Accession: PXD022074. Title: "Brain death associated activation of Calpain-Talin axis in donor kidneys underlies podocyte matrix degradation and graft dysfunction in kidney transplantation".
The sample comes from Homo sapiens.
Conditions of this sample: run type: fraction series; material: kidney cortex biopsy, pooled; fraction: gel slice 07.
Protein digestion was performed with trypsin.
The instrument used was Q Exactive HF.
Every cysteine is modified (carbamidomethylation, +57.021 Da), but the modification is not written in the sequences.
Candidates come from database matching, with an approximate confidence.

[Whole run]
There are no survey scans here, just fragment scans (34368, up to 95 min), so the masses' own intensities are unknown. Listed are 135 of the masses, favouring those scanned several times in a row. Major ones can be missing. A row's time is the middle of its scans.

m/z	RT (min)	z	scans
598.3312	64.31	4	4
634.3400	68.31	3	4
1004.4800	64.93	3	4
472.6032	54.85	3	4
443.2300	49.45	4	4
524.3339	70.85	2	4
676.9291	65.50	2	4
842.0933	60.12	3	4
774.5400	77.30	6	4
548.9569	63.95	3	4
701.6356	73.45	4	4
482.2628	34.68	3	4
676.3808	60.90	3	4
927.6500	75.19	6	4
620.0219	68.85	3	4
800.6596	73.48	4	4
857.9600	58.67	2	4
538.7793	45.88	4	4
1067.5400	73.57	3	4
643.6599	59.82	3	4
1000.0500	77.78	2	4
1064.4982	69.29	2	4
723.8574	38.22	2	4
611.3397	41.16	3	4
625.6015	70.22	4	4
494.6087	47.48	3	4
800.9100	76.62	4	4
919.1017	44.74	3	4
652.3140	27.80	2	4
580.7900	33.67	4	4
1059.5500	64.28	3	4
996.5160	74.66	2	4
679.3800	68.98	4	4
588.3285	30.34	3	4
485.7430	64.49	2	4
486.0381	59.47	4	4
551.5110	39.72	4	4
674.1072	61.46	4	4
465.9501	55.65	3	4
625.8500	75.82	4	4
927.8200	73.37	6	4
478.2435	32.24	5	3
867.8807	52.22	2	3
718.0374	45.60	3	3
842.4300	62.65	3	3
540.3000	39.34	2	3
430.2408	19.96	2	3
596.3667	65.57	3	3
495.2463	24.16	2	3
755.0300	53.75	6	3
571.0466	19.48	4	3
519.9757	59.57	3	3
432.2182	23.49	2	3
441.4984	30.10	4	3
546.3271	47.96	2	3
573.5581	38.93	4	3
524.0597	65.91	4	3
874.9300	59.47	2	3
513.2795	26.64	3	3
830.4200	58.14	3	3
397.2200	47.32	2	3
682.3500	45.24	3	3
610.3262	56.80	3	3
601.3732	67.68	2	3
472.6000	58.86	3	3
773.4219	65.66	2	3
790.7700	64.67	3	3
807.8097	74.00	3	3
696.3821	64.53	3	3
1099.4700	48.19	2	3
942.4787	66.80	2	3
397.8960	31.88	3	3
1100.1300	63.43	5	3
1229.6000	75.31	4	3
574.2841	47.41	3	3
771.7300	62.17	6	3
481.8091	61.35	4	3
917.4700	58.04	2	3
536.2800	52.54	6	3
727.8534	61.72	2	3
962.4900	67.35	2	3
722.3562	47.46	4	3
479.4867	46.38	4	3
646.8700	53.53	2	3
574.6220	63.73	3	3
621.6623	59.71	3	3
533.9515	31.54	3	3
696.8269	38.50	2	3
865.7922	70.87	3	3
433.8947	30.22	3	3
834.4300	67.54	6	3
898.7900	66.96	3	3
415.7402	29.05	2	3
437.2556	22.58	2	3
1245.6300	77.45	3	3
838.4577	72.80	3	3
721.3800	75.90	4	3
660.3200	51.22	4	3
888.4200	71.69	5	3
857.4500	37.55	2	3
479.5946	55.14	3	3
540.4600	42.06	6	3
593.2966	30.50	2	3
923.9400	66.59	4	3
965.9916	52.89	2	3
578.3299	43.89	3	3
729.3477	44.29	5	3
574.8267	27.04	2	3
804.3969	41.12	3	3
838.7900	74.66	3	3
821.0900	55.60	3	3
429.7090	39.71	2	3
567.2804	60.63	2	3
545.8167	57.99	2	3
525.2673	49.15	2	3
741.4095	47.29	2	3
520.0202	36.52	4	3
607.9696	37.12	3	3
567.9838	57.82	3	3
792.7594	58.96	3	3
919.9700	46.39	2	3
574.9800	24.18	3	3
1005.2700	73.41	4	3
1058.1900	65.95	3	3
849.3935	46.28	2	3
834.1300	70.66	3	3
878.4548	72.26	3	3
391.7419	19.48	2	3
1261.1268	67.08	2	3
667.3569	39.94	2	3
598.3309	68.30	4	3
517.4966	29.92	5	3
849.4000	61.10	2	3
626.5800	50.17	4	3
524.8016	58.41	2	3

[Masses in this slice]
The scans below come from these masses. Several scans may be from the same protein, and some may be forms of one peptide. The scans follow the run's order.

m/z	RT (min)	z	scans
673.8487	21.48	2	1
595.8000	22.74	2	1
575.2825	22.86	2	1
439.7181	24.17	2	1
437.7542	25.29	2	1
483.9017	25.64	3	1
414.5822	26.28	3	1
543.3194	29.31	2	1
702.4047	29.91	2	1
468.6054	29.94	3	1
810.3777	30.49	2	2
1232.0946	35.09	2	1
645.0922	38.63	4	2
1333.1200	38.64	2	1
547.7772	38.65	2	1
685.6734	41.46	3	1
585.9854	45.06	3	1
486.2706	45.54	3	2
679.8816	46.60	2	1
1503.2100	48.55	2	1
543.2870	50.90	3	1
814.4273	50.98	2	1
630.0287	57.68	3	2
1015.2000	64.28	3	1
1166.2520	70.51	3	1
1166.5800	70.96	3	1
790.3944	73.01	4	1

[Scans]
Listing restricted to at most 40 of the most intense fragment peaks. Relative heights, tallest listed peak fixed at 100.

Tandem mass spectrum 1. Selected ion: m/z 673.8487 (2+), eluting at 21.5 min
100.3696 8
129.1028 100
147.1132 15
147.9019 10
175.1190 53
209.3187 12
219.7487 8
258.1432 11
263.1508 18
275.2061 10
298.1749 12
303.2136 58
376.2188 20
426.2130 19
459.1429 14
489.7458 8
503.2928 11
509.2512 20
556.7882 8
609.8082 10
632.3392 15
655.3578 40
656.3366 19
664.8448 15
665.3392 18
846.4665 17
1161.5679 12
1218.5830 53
Annotation:
175.1190  y1 +R
303.2136  y2 +K
503.2928  y4 +AE
632.3392  y5 +E
846.4665  y7 +TL
1161.5679  y10 +GEE
1218.5830  y11 +G
609.8082  y11++
664.8448  prec-H2O++
665.3392  prec-NH3++
258.1432  internal EK
Assignment: KGGEETLEAEKR (prob. 99%)
Protein: Paralemmin-3 (PALM3, A6NDB9)

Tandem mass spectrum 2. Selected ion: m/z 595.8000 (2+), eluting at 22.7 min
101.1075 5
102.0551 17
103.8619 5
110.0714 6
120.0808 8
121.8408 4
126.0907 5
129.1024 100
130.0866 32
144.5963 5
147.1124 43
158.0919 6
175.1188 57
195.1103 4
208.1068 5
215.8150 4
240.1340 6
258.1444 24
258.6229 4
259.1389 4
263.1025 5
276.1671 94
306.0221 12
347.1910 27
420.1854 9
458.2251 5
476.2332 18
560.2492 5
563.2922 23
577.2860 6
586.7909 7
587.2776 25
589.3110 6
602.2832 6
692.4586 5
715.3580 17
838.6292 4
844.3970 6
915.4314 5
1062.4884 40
Against scan 1, this peptide measures about 156.10 Da lighter. Shifted by that mass: scan 1's y2 to 147.1124 (y1 here), y4 to 347.1910 (y3 here), y5 to 476.2332 (y4 here), y11 to 1062.4884 (y10 here).
Annotation:
147.1124  y1 +K
347.1910  y3 +AE
476.2332  y4 +E
589.3110  y5 +L
1062.4884  y10
602.2832  b6
715.3580  b7 +L
844.3970  b8 +E
915.4314  b9 +A
458.2251  b9++
129.1024  y1-H2O
130.0866  y1-NH3
258.1444  y2-H2O
101.1075  a1
586.7909  prec-H2O++
587.2776  prec-NH3++
102.0551  imm(E)
Assignment: KGGEETLEAEK (prob. 99%)
Protein: Paralemmin-3 (PALM3, A6NDB9)

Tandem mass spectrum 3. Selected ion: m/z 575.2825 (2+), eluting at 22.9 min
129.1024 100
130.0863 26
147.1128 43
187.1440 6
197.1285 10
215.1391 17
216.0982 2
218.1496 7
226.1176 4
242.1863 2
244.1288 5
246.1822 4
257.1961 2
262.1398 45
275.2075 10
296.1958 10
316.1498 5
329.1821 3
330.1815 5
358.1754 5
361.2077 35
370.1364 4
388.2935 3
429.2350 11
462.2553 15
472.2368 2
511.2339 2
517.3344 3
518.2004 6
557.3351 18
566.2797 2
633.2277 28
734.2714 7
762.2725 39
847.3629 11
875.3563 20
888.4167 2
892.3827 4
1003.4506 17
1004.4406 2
Annotation:
147.1128  y1 +K
275.2075  y2 +K
388.2935  y3 +L
517.3344  y4 +E
518.2004  b4
633.2277  b5 +D
762.2725  b6 +E
875.3563  b7 +L
1003.4506  b8 +K
129.1024  y1-H2O
130.0863  y1-NH3
257.1961  y2-H2O
370.1364  b3-NH3
847.3629  a7
566.2797  prec-H2O++
Assignment: DRDMDELKK (prob. 99%)
Protein: Sodium/potassium-transporting ATPase subunit alpha-1 (ATP1A1, P05023)

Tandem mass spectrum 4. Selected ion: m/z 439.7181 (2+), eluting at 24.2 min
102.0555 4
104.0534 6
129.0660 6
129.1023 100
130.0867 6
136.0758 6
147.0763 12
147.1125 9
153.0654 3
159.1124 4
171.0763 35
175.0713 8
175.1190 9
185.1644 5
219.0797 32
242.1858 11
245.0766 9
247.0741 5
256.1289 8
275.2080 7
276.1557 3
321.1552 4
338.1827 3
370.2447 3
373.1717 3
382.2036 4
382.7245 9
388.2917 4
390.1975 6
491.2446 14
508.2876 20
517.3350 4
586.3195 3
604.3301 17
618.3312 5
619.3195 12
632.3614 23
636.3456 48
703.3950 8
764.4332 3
Against scan 3, the neutral mass is about 271.13 Da lighter. Recurring here: that scan's y1, y2, y3 and y4. Shifted by that mass: scan 3's b4 to 247.0741 (b2 here).
Annotation:
147.1125  y1 +K
275.2080  y2 +K
388.2917  y3 +L
517.3350  y4 +E
632.3614  y5 +D
382.2036  y6++ +M
247.0741  b2 +DM
129.1023  y1-H2O
130.0867  y1-NH3
219.0797  a2
102.0555  imm(E)
104.0534  imm(M)
Assignment: DMDELKK (prob. 99%)
Protein: Sodium/potassium-transporting ATPase subunit alpha-1 (ATP1A1, P05023)
Likely interfering peptide: SSVLTNEK, 2+, precursor 439.24. Ions: b2 175.0713, y2 276.1557, y3 390.1975, y4 491.2446, y5 604.3301, y6 703.3950

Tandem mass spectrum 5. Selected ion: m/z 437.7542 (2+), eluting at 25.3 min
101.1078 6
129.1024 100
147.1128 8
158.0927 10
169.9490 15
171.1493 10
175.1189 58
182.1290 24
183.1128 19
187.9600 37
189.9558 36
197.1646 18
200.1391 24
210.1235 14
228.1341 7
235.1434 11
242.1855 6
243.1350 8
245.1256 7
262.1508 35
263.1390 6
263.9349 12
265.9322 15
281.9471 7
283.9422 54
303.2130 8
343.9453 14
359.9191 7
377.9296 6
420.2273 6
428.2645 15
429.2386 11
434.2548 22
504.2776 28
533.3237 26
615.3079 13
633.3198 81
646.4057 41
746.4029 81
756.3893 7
Annotation:
175.1189  y1 +R
262.1508  y2 +S
504.2776  y4 +LE
633.3198  y5 +E
746.4029  y6 +L
242.1855  b2 +KL
158.0927  y1-NH3
245.1256  y2-NH3
615.3079  y5-H2O
101.1078  a1
429.2386  prec-NH3++
Assignment: KLELESR (prob. 99%)
Protein: Paralemmin-3 (PALM3, A6NDB9) (or a close relative)

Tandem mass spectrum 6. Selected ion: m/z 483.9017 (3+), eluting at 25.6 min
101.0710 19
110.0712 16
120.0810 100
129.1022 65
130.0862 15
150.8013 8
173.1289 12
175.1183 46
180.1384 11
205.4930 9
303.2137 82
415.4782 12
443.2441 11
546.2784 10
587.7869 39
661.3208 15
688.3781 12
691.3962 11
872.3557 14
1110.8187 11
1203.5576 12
Annotation:
175.1183  y1 +R
303.2137  y2 +K
443.2441  y7++
587.7869  y9++ +CE
661.3208  y10++ +F
101.0710  a2
120.0810  imm(F)
Assignment: GAFCEVRPDDKR (prob. 90%)
Protein: Protein O-GlcNAcase (OGA, O60502)

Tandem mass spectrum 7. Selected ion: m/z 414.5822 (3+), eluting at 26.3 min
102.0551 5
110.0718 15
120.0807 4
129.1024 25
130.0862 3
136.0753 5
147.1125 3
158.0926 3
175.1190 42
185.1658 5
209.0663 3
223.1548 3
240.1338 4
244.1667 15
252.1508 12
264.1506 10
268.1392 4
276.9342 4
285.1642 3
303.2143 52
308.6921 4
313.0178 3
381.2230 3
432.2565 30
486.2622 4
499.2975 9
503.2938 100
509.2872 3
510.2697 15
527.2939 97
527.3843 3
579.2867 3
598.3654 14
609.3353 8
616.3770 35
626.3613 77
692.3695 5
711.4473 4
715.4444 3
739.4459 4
Annotation:
175.1190  y1 +R
303.2143  y2 +K
432.2565  y3 +E
503.2938  y4 +A
252.1508  y4++
616.3770  y5 +I
308.6921  y5++
715.4444  y6 +V
285.1642  b2 +QR
527.2939  b4 +LE
264.1506  b4++
626.3613  b5 +V
739.4459  b6 +I
158.0926  y1-NH3
486.2622  y4-NH3
598.3654  y5-H2O
268.1392  b2-NH3
381.2230  b3-NH3
509.2872  b4-H2O
510.2697  b4-NH3
609.3353  b5-NH3
499.2975  a4
711.4473  a6
102.0551  imm(E)
Assignment: QRLEVIAEKR (prob. 99%)
Protein: Paralemmin-3 (PALM3, A6NDB9)

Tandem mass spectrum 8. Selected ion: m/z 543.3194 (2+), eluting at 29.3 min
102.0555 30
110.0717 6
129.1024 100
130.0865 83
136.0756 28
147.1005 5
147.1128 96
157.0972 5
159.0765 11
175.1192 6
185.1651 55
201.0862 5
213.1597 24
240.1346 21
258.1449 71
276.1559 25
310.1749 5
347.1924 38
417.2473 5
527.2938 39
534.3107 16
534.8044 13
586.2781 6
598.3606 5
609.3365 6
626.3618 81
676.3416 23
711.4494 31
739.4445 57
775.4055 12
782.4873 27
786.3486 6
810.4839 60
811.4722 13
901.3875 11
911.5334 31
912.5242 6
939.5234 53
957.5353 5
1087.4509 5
Against scan 7, the neutral mass is about 156.10 Da lighter. Shared peaks include scan 7's b4, b5 and b6. Moved by the same mass: scan 7's y2 to 147.1128 (y1 here), y3 to 276.1559 (y2 here), y4 to 347.1924 (y3 here).
Annotation:
147.1128  y1 +K
276.1559  y2 +E
347.1924  y3 +A
527.2938  b4
626.3618  b5 +V
739.4445  b6 +I
810.4839  b7 +A
939.5234  b8 +E
129.1024  y1-H2O
130.0865  y1-NH3
258.1449  y2-H2O
609.3365  b5-NH3
711.4494  a6
782.4873  a7
911.5334  a8
534.3107  prec-H2O++
534.8044  prec-NH3++
185.1651  internal VI-CO
201.0862  internal AE
213.1597  internal VI
102.0555  imm(E)
Assignment: QRLEVIAEK (prob. 99%)
Protein: Paralemmin-3 (PALM3, A6NDB9)

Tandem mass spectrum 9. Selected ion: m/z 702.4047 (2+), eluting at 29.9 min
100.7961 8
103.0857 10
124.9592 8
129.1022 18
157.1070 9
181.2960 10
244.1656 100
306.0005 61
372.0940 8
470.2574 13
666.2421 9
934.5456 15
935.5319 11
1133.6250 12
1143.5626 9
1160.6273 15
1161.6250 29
Annotation:
244.1656  y2 +PK
470.2574  y4 +PE
934.5456  b9
1160.6273  b11 +PE
129.1022  y1-H2O
1133.6250  y11-NH3
Assignment: RPLVTPQAAPEPK (prob. 60%)
Protein: Zinc fingers and homeoboxes protein 2 (ZHX2, Q9Y6X8), if the peptide is right

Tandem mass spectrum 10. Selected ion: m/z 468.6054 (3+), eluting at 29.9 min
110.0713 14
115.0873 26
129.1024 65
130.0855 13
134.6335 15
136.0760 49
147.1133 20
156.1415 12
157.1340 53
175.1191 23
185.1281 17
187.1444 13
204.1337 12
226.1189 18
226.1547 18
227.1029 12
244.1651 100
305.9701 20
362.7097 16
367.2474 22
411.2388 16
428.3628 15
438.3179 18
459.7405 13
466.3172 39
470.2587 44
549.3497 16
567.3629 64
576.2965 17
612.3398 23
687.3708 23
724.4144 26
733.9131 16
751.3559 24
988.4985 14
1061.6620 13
Annotation:
147.1133  y1 +K
244.1651  y2 +P
470.2587  y4 +PE
612.3398  y6 +AA
367.2474  b3 +RPL
466.3172  b4 +V
567.3629  b5 +T
129.1024  y1-H2O
130.0855  y1-NH3
226.1547  y2-H2O
175.1191  b3-H2O++
549.3497  b5-H2O
438.3179  a4
Assignment: RPLVTPQAAPEPK (prob. 99%)
Protein: Zinc fingers and homeoboxes protein 2 (ZHX2, Q9Y6X8)

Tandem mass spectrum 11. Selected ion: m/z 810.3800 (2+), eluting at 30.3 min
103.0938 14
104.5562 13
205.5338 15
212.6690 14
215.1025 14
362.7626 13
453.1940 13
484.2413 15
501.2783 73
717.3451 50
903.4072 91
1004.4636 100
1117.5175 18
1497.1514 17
Annotation:
501.2783  y4
1004.4636  y9
215.1025  b2 +VD
717.3451  b7
903.4072  b9 +GE
Assignment: VDNSSLTGESEPQTR (prob. 90%)
Protein: Sodium/potassium-transporting ATPase subunit alpha-1 (ATP1A1, P05023) (or a close relative)

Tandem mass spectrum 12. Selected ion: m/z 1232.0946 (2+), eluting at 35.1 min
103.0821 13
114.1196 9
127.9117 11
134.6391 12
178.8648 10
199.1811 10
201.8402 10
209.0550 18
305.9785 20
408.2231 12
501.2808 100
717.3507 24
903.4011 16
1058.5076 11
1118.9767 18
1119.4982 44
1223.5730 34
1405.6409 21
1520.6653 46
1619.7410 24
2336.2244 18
Annotation:
501.2808  y4
717.3507  y6 +SE
903.4011  y8 +GE
1405.6409  y13
1520.6653  y14 +D
1619.7410  y15 +V
1058.5076  b10
199.1811  a2
1223.5730  prec-NH3++
Assignment: IISANGCKVDNSSLTGESEPQTR (prob. 90%)
Protein: Sodium/potassium-transporting ATPase subunit alpha-1 (ATP1A1, P05023)

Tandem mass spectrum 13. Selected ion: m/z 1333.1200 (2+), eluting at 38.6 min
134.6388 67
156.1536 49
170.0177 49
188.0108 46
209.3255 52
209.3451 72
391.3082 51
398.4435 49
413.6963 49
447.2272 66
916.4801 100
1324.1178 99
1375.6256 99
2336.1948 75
Annotation:
447.2272  y4
916.4801  y8
1375.6256  y13
1324.1178  prec-NH3++
Assignment: GGEESLETEKTQGTEGDLNLEQGSR at M+1 (prob. 60%)
Protein: Paralemmin-3 (PALM3, A6NDB9), if the peptide is right

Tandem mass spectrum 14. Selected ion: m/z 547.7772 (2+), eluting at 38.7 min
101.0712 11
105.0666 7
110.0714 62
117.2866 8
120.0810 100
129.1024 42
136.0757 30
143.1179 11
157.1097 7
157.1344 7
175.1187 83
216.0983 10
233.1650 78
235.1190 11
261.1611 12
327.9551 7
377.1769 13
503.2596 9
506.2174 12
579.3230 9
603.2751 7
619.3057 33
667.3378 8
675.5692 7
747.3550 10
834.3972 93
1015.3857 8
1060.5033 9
Annotation:
175.1187  y1 +R
377.1769  y3 +SD
506.2174  y4 +E
619.3057  y5 +I
747.3550  y6 +Q
834.3972  y7 +S
261.1611  b2 +FL
157.1097  y1-H2O
233.1650  a2
216.0983  internal SQ
101.0712  imm(Q)
120.0810  imm(F)
Assignment: FLSQIESDR (prob. 99%)
Protein: Hexokinase-1 (HK1, P19367) (or a close relative)

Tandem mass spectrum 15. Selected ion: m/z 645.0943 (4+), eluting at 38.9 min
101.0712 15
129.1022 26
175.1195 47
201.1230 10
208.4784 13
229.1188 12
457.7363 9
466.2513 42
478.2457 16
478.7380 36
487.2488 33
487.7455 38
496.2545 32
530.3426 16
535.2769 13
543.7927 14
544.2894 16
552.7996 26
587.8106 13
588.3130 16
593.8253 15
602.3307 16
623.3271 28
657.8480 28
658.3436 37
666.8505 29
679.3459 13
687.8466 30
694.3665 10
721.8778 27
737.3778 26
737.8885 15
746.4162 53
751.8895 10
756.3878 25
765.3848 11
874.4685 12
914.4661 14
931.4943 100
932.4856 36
Annotation:
175.1195  y1 +R
530.3426  y4 +LNK
746.4162  y6 +TD
874.4685  y7 +Q
931.4943  y8 +G
466.2513  y8++
587.8106  y11++ +GSV
623.3271  y12++ +A
687.8466  y13++ +E
737.3778  y14++ +V
496.2545  b9++
552.7996  b10++ +I
602.3307  b11++ +V
666.8505  b12++ +E
914.4661  y8-NH3
457.7363  y8-NH3++
679.3459  y13-NH3++
487.2488  b9-H2O++
487.7455  b9-NH3++
543.7927  b10-H2O++
544.2894  b10-NH3++
593.8253  b11-NH3++
657.8480  b12-H2O++
658.3436  b12-NH3++
721.8778  b14-H2O++
765.3848  b15-H2O++
101.0712  a1
201.1230  internal LS
229.1188  internal VE
588.3130  y11++ 13C
Assignment: QGHRPLSQSIVEAGSVGQTDLNKR (prob. 90%)
Protein: Paralemmin-3 (PALM3, A6NDB9)

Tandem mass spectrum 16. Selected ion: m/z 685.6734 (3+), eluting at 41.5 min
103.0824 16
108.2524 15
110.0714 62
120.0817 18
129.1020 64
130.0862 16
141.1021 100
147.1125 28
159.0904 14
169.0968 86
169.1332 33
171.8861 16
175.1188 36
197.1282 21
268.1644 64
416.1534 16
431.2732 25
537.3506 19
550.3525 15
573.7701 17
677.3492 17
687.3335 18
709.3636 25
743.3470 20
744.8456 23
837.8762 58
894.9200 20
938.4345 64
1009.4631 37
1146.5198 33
Annotation:
175.1188  y1 +R
431.2732  y3 +QK
709.3636  y5 +YD
938.4345  y7 +ND
1009.4631  y8 +A
1146.5198  y9 +H
573.7701  y9++
687.3335  y11++ +NI
744.8456  y12++ +D
837.8762  y13++ +W
169.0968  b2 +AP
268.1644  b3 +V
141.1021  a2
169.1332  internal PV-CO
197.1282  internal PV
416.1534  internal WDN
110.0714  imm(H)
159.0904  imm(W)
Assignment: APVIWDNIHANDYDQKR (prob. 99%)
Protein: Protein O-GlcNAcase (OGA, O60502)

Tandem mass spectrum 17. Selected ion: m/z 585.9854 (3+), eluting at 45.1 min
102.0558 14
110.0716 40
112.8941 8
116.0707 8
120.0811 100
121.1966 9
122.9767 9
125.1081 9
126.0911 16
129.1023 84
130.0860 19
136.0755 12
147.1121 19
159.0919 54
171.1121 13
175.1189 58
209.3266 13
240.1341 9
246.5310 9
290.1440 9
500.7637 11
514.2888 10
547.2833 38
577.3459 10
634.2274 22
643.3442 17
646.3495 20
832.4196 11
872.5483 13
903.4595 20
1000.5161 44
Annotation:
175.1189  y1 +R
290.1440  y2 +D
547.2833  y4 +KE
646.3495  y5 +V
832.4196  y6 +W
903.4595  y7 +A
1000.5161  y8 +P
500.7637  y8++
514.2888  b6
643.3442  b7 +E
240.1341  b3-NH3
120.0811  b3-H2O++
102.0558  imm(E)
159.0919  imm(W)
Assignment: KGAGSLELPAWVKEDR (prob. 99%)
Protein: Paralemmin-3 (PALM3, A6NDB9)

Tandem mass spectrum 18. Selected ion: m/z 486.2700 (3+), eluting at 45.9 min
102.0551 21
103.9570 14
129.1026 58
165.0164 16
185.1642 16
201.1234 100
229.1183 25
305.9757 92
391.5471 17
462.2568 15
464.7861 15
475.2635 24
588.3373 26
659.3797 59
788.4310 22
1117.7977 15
Annotation:
475.2635  y4
588.3373  y5 +I
659.3797  y6 +A
788.4310  y7 +E
229.1183  b2 +VE
129.1026  y1-H2O
201.1234  a2
102.0551  imm(E)
Assignment: VEEVVLEAIGDRK (prob. 90%)
Protein: Paralemmin-3 (PALM3, A6NDB9)

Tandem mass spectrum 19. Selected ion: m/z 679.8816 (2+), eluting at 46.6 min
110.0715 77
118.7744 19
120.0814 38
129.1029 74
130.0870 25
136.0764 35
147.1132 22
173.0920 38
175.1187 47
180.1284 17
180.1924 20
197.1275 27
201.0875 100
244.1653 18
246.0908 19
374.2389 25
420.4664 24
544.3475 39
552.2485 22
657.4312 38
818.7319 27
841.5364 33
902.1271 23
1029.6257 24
Annotation:
147.1132  y1 +K
374.2389  y3 +VQ
544.3475  y5 +AV
657.4312  y6 +I
1029.6257  y10
201.0875  b2 +AE
129.1029  y1-H2O
130.0870  y1-NH3
173.0920  a2
Assignment: AEESTAIIAVVQK (prob. 99%)
Protein: Rho GTPase-activating protein 6 (ARHGAP6, O43182)

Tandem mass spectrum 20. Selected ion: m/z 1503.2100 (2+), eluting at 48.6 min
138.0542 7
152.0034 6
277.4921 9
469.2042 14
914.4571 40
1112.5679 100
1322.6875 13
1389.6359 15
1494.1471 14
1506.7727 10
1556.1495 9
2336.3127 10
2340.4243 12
Annotation:
914.4571  y8
1112.5679  y10 +PT
1322.6875  y12 +PI
1506.7727  y14 +PS
1389.6359  y28++
Assignment: QVPGAAGDSSEAN[Deamidated]GPCPSPIPTPEQGLSQR (prob. 50%); alternatively QVPGAAGDSSEANGPCPSPIPTPEQGLSQR at M+1 (prob. 10%)
Either deamidation, or the instrument picked a heavier isotope.
Protein: Paralemmin-3 (PALM3, A6NDB9), if the peptide is right

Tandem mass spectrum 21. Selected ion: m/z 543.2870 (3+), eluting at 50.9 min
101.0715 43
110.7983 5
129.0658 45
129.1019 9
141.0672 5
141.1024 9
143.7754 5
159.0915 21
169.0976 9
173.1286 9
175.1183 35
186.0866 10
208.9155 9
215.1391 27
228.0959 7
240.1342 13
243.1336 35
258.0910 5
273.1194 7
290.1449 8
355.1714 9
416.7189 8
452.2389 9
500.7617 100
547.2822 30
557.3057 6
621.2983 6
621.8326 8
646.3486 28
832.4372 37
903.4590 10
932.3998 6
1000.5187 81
Relative to scan 17, this peptide measures about 128.10 Da lighter. Recurring here: that scan's y1, y2, y4, y5, y6, y7, y8 and y8++.
Annotation:
175.1183  y1 +R
290.1449  y2 +D
547.2822  y4 +KE
646.3486  y5 +V
832.4372  y6 +W
416.7189  y6++
903.4590  y7 +A
452.2389  y7++
1000.5187  y8 +P
500.7617  y8++
557.3057  y9++ +L
621.8326  y10++ +E
129.0658  b2 +GA
186.0866  b3 +G
273.1194  b4 +S
101.0715  a2
141.1024  internal PA-CO
169.0976  internal PA
215.1391  internal LE-CO
243.1336  internal LE
159.0915  imm(W)
Assignment: GAGSLELPAWVKEDR (prob. 99%)
Protein: Paralemmin-3 (PALM3, A6NDB9)

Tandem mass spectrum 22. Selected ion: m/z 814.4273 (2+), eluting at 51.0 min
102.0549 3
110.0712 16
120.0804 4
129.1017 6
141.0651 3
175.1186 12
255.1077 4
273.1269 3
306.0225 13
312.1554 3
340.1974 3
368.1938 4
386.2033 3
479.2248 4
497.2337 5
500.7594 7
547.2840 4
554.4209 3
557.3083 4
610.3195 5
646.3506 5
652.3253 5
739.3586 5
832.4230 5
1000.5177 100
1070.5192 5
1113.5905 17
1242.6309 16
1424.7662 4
The same neutral mass as scan 21, at another charge and at about the same time. The peaks in common include scan 21's y1, y4, y5, y6, y8, y8++ and y9++.
Annotation:
175.1186  y1 +R
547.2840  y4 +KED
646.3506  y5 +V
832.4230  y6 +W
1000.5177  y8 +PA
500.7594  y8++
1113.5905  y9 +L
557.3083  y9++
1242.6309  y10 +E
386.2033  b5
1424.7662  y12-H2O
255.1077  b4-H2O
368.1938  b5-H2O
497.2337  b6-H2O
610.3195  b7-H2O
102.0549  imm(E)
Assignment: GAGSLELPAWVKEDR (prob. 99%)
Protein: Paralemmin-3 (PALM3, A6NDB9)

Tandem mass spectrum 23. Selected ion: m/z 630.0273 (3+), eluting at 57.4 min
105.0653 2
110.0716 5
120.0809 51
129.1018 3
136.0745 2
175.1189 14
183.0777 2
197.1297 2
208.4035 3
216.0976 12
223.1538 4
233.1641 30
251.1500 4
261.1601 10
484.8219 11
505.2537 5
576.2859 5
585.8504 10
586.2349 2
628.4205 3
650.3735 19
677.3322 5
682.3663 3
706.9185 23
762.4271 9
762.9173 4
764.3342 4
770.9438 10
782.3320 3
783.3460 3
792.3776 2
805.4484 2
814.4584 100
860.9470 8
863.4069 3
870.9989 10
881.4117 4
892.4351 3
Annotation:
175.1189  y1 +R
628.4205  y5
484.8219  y8++ +RLA
585.8504  y10++ +SD
650.3735  y11++ +E
706.9185  y12++ +I
770.9438  y13++ +Q
814.4584  y14++ +S
870.9989  y15++ +L
261.1601  b2 +FL
762.4271  y13-NH3++
805.4484  y14-H2O++
233.1641  a2
216.0976  internal SQ
120.0809  imm(F)
Assignment: FLSQIESDRLALLQVR (prob. 99%)
Protein: Hexokinase-1 (HK1, P19367) (or a close relative)

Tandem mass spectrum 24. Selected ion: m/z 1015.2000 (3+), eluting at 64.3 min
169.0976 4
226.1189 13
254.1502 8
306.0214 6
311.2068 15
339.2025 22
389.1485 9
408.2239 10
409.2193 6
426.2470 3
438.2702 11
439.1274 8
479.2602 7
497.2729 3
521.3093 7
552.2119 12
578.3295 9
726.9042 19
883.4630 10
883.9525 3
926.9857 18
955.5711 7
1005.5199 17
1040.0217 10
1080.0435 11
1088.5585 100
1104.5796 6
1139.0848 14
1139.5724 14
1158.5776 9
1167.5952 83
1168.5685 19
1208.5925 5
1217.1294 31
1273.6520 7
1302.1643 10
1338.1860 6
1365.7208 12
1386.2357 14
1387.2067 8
Annotation:
426.2470  y4
955.5711  y9
726.9042  y13++
883.4630  y16++ +PSE
926.9857  y17++ +S
1040.0217  y19++ +PE
1088.5585  y20++ +P
1139.0848  y21++ +T
1167.5952  y22++ +G
1217.1294  y23++ +V
1273.6520  y24++ +L
1302.1643  y25++ +G
497.2729  b6
1386.2357  b28++
409.2193  y4-NH3
1080.0435  y20-NH3++
1158.5776  y22-H2O++
254.1502  b3-H2O
479.2602  b6-H2O
169.0976  internal PA
226.1189  internal PAG
339.2025  internal LPAG
438.2702  internal PAGLV
Assignment: ASLPAGLVGTPPESPSEPREDVLGFLPGPR at M+1 (prob. 90%)
Protein: Paralemmin-3 (PALM3, A6NDB9)

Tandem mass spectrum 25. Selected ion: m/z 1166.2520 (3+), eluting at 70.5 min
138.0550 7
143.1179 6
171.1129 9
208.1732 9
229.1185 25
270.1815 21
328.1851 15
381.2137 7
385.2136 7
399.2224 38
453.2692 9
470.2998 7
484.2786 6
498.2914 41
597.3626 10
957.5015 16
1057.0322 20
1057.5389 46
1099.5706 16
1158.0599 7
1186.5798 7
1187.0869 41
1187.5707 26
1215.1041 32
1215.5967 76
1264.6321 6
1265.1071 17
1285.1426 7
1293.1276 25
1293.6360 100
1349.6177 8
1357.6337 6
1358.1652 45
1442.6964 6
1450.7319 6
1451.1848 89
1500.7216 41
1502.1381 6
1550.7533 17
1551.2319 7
Annotation:
1099.5706  y10
1057.0322  y20++
1158.0599  y22++ +SD
1186.5798  y23++ +G
1215.1041  y24++ +G
1264.6321  y25++ +V
1293.1276  y26++ +G
1357.6337  y27++ +E
171.1129  b2 +GI
270.1815  b3 +V
399.2224  b4 +E
498.2914  b5 +V
597.3626  b6 +V
381.2137  b4-H2O
143.1179  a2
470.2998  a5
328.1851  internal VEV
1057.5389  y20++ 13C
1215.5967  y24++ 13C
Assignment: GIVEVVWEGVGGSDAEAMGEIGRVPEVVQTSSPR (prob. 90%)
Protein: Paralemmin-3 (PALM3, A6NDB9)

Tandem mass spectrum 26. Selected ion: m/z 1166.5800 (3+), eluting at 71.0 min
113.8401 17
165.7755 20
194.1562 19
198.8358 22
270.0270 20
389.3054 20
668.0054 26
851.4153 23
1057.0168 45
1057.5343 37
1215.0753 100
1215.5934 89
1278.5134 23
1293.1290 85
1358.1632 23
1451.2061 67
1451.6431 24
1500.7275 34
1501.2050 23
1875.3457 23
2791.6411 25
Annotation:
1057.5343  y20++
1215.5934  y24++
1358.1632  y27++ +EGV
1451.2061  y28++ +W
1500.7275  y29++ +V
Assignment: GIVEVVWEGVGGSDAEAMGEIGRVPEVVQ[Deamidated]TSSPR (prob. 45%)
Protein: Paralemmin-3 (PALM3, A6NDB9), if the peptide is right

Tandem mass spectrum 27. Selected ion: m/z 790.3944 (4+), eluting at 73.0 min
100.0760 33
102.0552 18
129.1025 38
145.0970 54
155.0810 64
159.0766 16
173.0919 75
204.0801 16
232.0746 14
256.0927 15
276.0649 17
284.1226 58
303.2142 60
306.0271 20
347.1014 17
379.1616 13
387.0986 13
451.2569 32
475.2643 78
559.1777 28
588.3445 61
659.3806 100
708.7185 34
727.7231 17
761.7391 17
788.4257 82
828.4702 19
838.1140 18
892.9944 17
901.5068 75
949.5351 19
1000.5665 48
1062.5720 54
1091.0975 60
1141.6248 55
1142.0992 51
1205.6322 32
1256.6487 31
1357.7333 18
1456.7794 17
Compared with scan 18, this peptide measures about 1701.76 Da heavier. Recurring here: scan 18's y4, y5, y6 and y7.
Annotation:
303.2142  y2 +RK
475.2643  y4 +GD
588.3445  y5 +I
659.3806  y6 +A
788.4257  y7 +E
901.5068  y8 +L
451.2569  y8++
1000.5665  y9 +V
1357.7333  y12 +EEV
1456.7794  y13 +V
828.4702  y15++ +AK
892.9944  y16++ +E
949.5351  y17++ +L
1062.5720  y19++ +PE
708.7185  y19+++
1091.0975  y20++ +G
727.7231  y20+++
1141.6248  y21++ +T
1205.6322  y23++ +GA
173.0919  b2 +AT
129.1025  y1-H2O
155.0810  b2-H2O
284.1226  b3-H2O
559.1777  b5-H2O
145.0970  a2
159.0766  internal TG
204.0801  internal CA-CO
232.0746  internal CA
276.0649  internal DC
347.1014  internal DCA
102.0552  imm(E)
Assignment: ATEDCATGATGPELEAKVEEVVLEAIGDRK (prob. 99%)
Protein: Paralemmin-3 (PALM3, A6NDB9)

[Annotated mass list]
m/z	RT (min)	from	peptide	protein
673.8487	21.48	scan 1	KGGEETLEAEKR	PALM3
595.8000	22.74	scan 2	KGGEETLEAEK	PALM3
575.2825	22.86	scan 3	DRDMDELKK	ATP1A1
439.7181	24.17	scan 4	DMDELKK	ATP1A1
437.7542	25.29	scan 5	KLELESR	PALM3 (or a close relative)
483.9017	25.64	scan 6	GAFCEVRPDDKR	OGA
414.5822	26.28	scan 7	QRLEVIAEKR	PALM3
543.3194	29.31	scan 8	QRLEVIAEK	PALM3
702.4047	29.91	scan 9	RPLVTPQAAPEPK (uncertain)	ZHX2, if the peptide is right
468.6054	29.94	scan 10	RPLVTPQAAPEPK	ZHX2
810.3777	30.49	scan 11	VDNSSLTGESEPQTR	ATP1A1 (or a close relative)
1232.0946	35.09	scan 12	IISANGCKVDNSSLTGESEPQTR	ATP1A1
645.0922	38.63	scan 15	QGHRPLSQSIVEAGSVGQTDLNKR	PALM3
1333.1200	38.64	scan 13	GGEESLETEKTQGTEGDLNLEQGSR at M+1 (uncertain)	PALM3, if the peptide is right
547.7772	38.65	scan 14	FLSQIESDR	HK1 (or a close relative)
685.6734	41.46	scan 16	APVIWDNIHANDYDQKR	OGA
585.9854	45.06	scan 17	KGAGSLELPAWVKEDR	PALM3
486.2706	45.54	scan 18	VEEVVLEAIGDRK	PALM3
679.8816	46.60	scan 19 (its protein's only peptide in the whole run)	AEESTAIIAVVQK	ARHGAP6 (rests on one peptide)
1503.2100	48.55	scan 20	QVPGAAGDSSEAN[Deamidated]GPCPSPIPTPEQGLSQR (uncertain)	PALM3, if the peptide is right
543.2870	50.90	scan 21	GAGSLELPAWVKEDR	PALM3
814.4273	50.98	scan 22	GAGSLELPAWVKEDR	PALM3
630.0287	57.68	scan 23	FLSQIESDRLALLQVR	HK1 (or a close relative)
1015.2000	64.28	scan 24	ASLPAGLVGTPPESPSEPREDVLGFLPGPR at M+1	PALM3
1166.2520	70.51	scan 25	GIVEVVWEGVGGSDAEAMGEIGRVPEVVQTSSPR	PALM3
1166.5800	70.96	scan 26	GIVEVVWEGVGGSDAEAMGEIGRVPEVVQ[Deamidated]TSSPR (only a guess)	PALM3, if the peptide is right
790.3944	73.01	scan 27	ATEDCATGATGPELEAKVEEVVLEAIGDRK	PALM3

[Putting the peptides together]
- Scans 1, 2, 5, 7, 8, 15, 17, 18, 21, 22, 24, 25 and 27: 12 peptides of Paralemmin-3 (PALM3, A6NDB9). These scans cover residues 9-18, 118-171, 227-305, 431-437 and 509-520 of its 673 residues. 1 of the peptides could also come from a close relative. Scans 13, 20 and 26 may belong here too.
- Scans 3, 4, 11 and 12: 4 peptides of Sodium/potassium-transporting ATPase subunit alpha-1 (ATP1A1, P05023). These scans cover residues 29-37 and 205-227 of its 1023 residues. 1 of the peptides could also come from a close relative.
- Scans 6 and 16: 2 peptides of Protein O-GlcNAcase (OGA, O60502). These scans cover residues 274-290 and 875-886 of its 916 residues.
- Scans 14 and 23: 2 peptides of Hexokinase-1 (HK1, P19367). These scans cover residues 786-801 of its 917 residues. Each could also come from a close relative.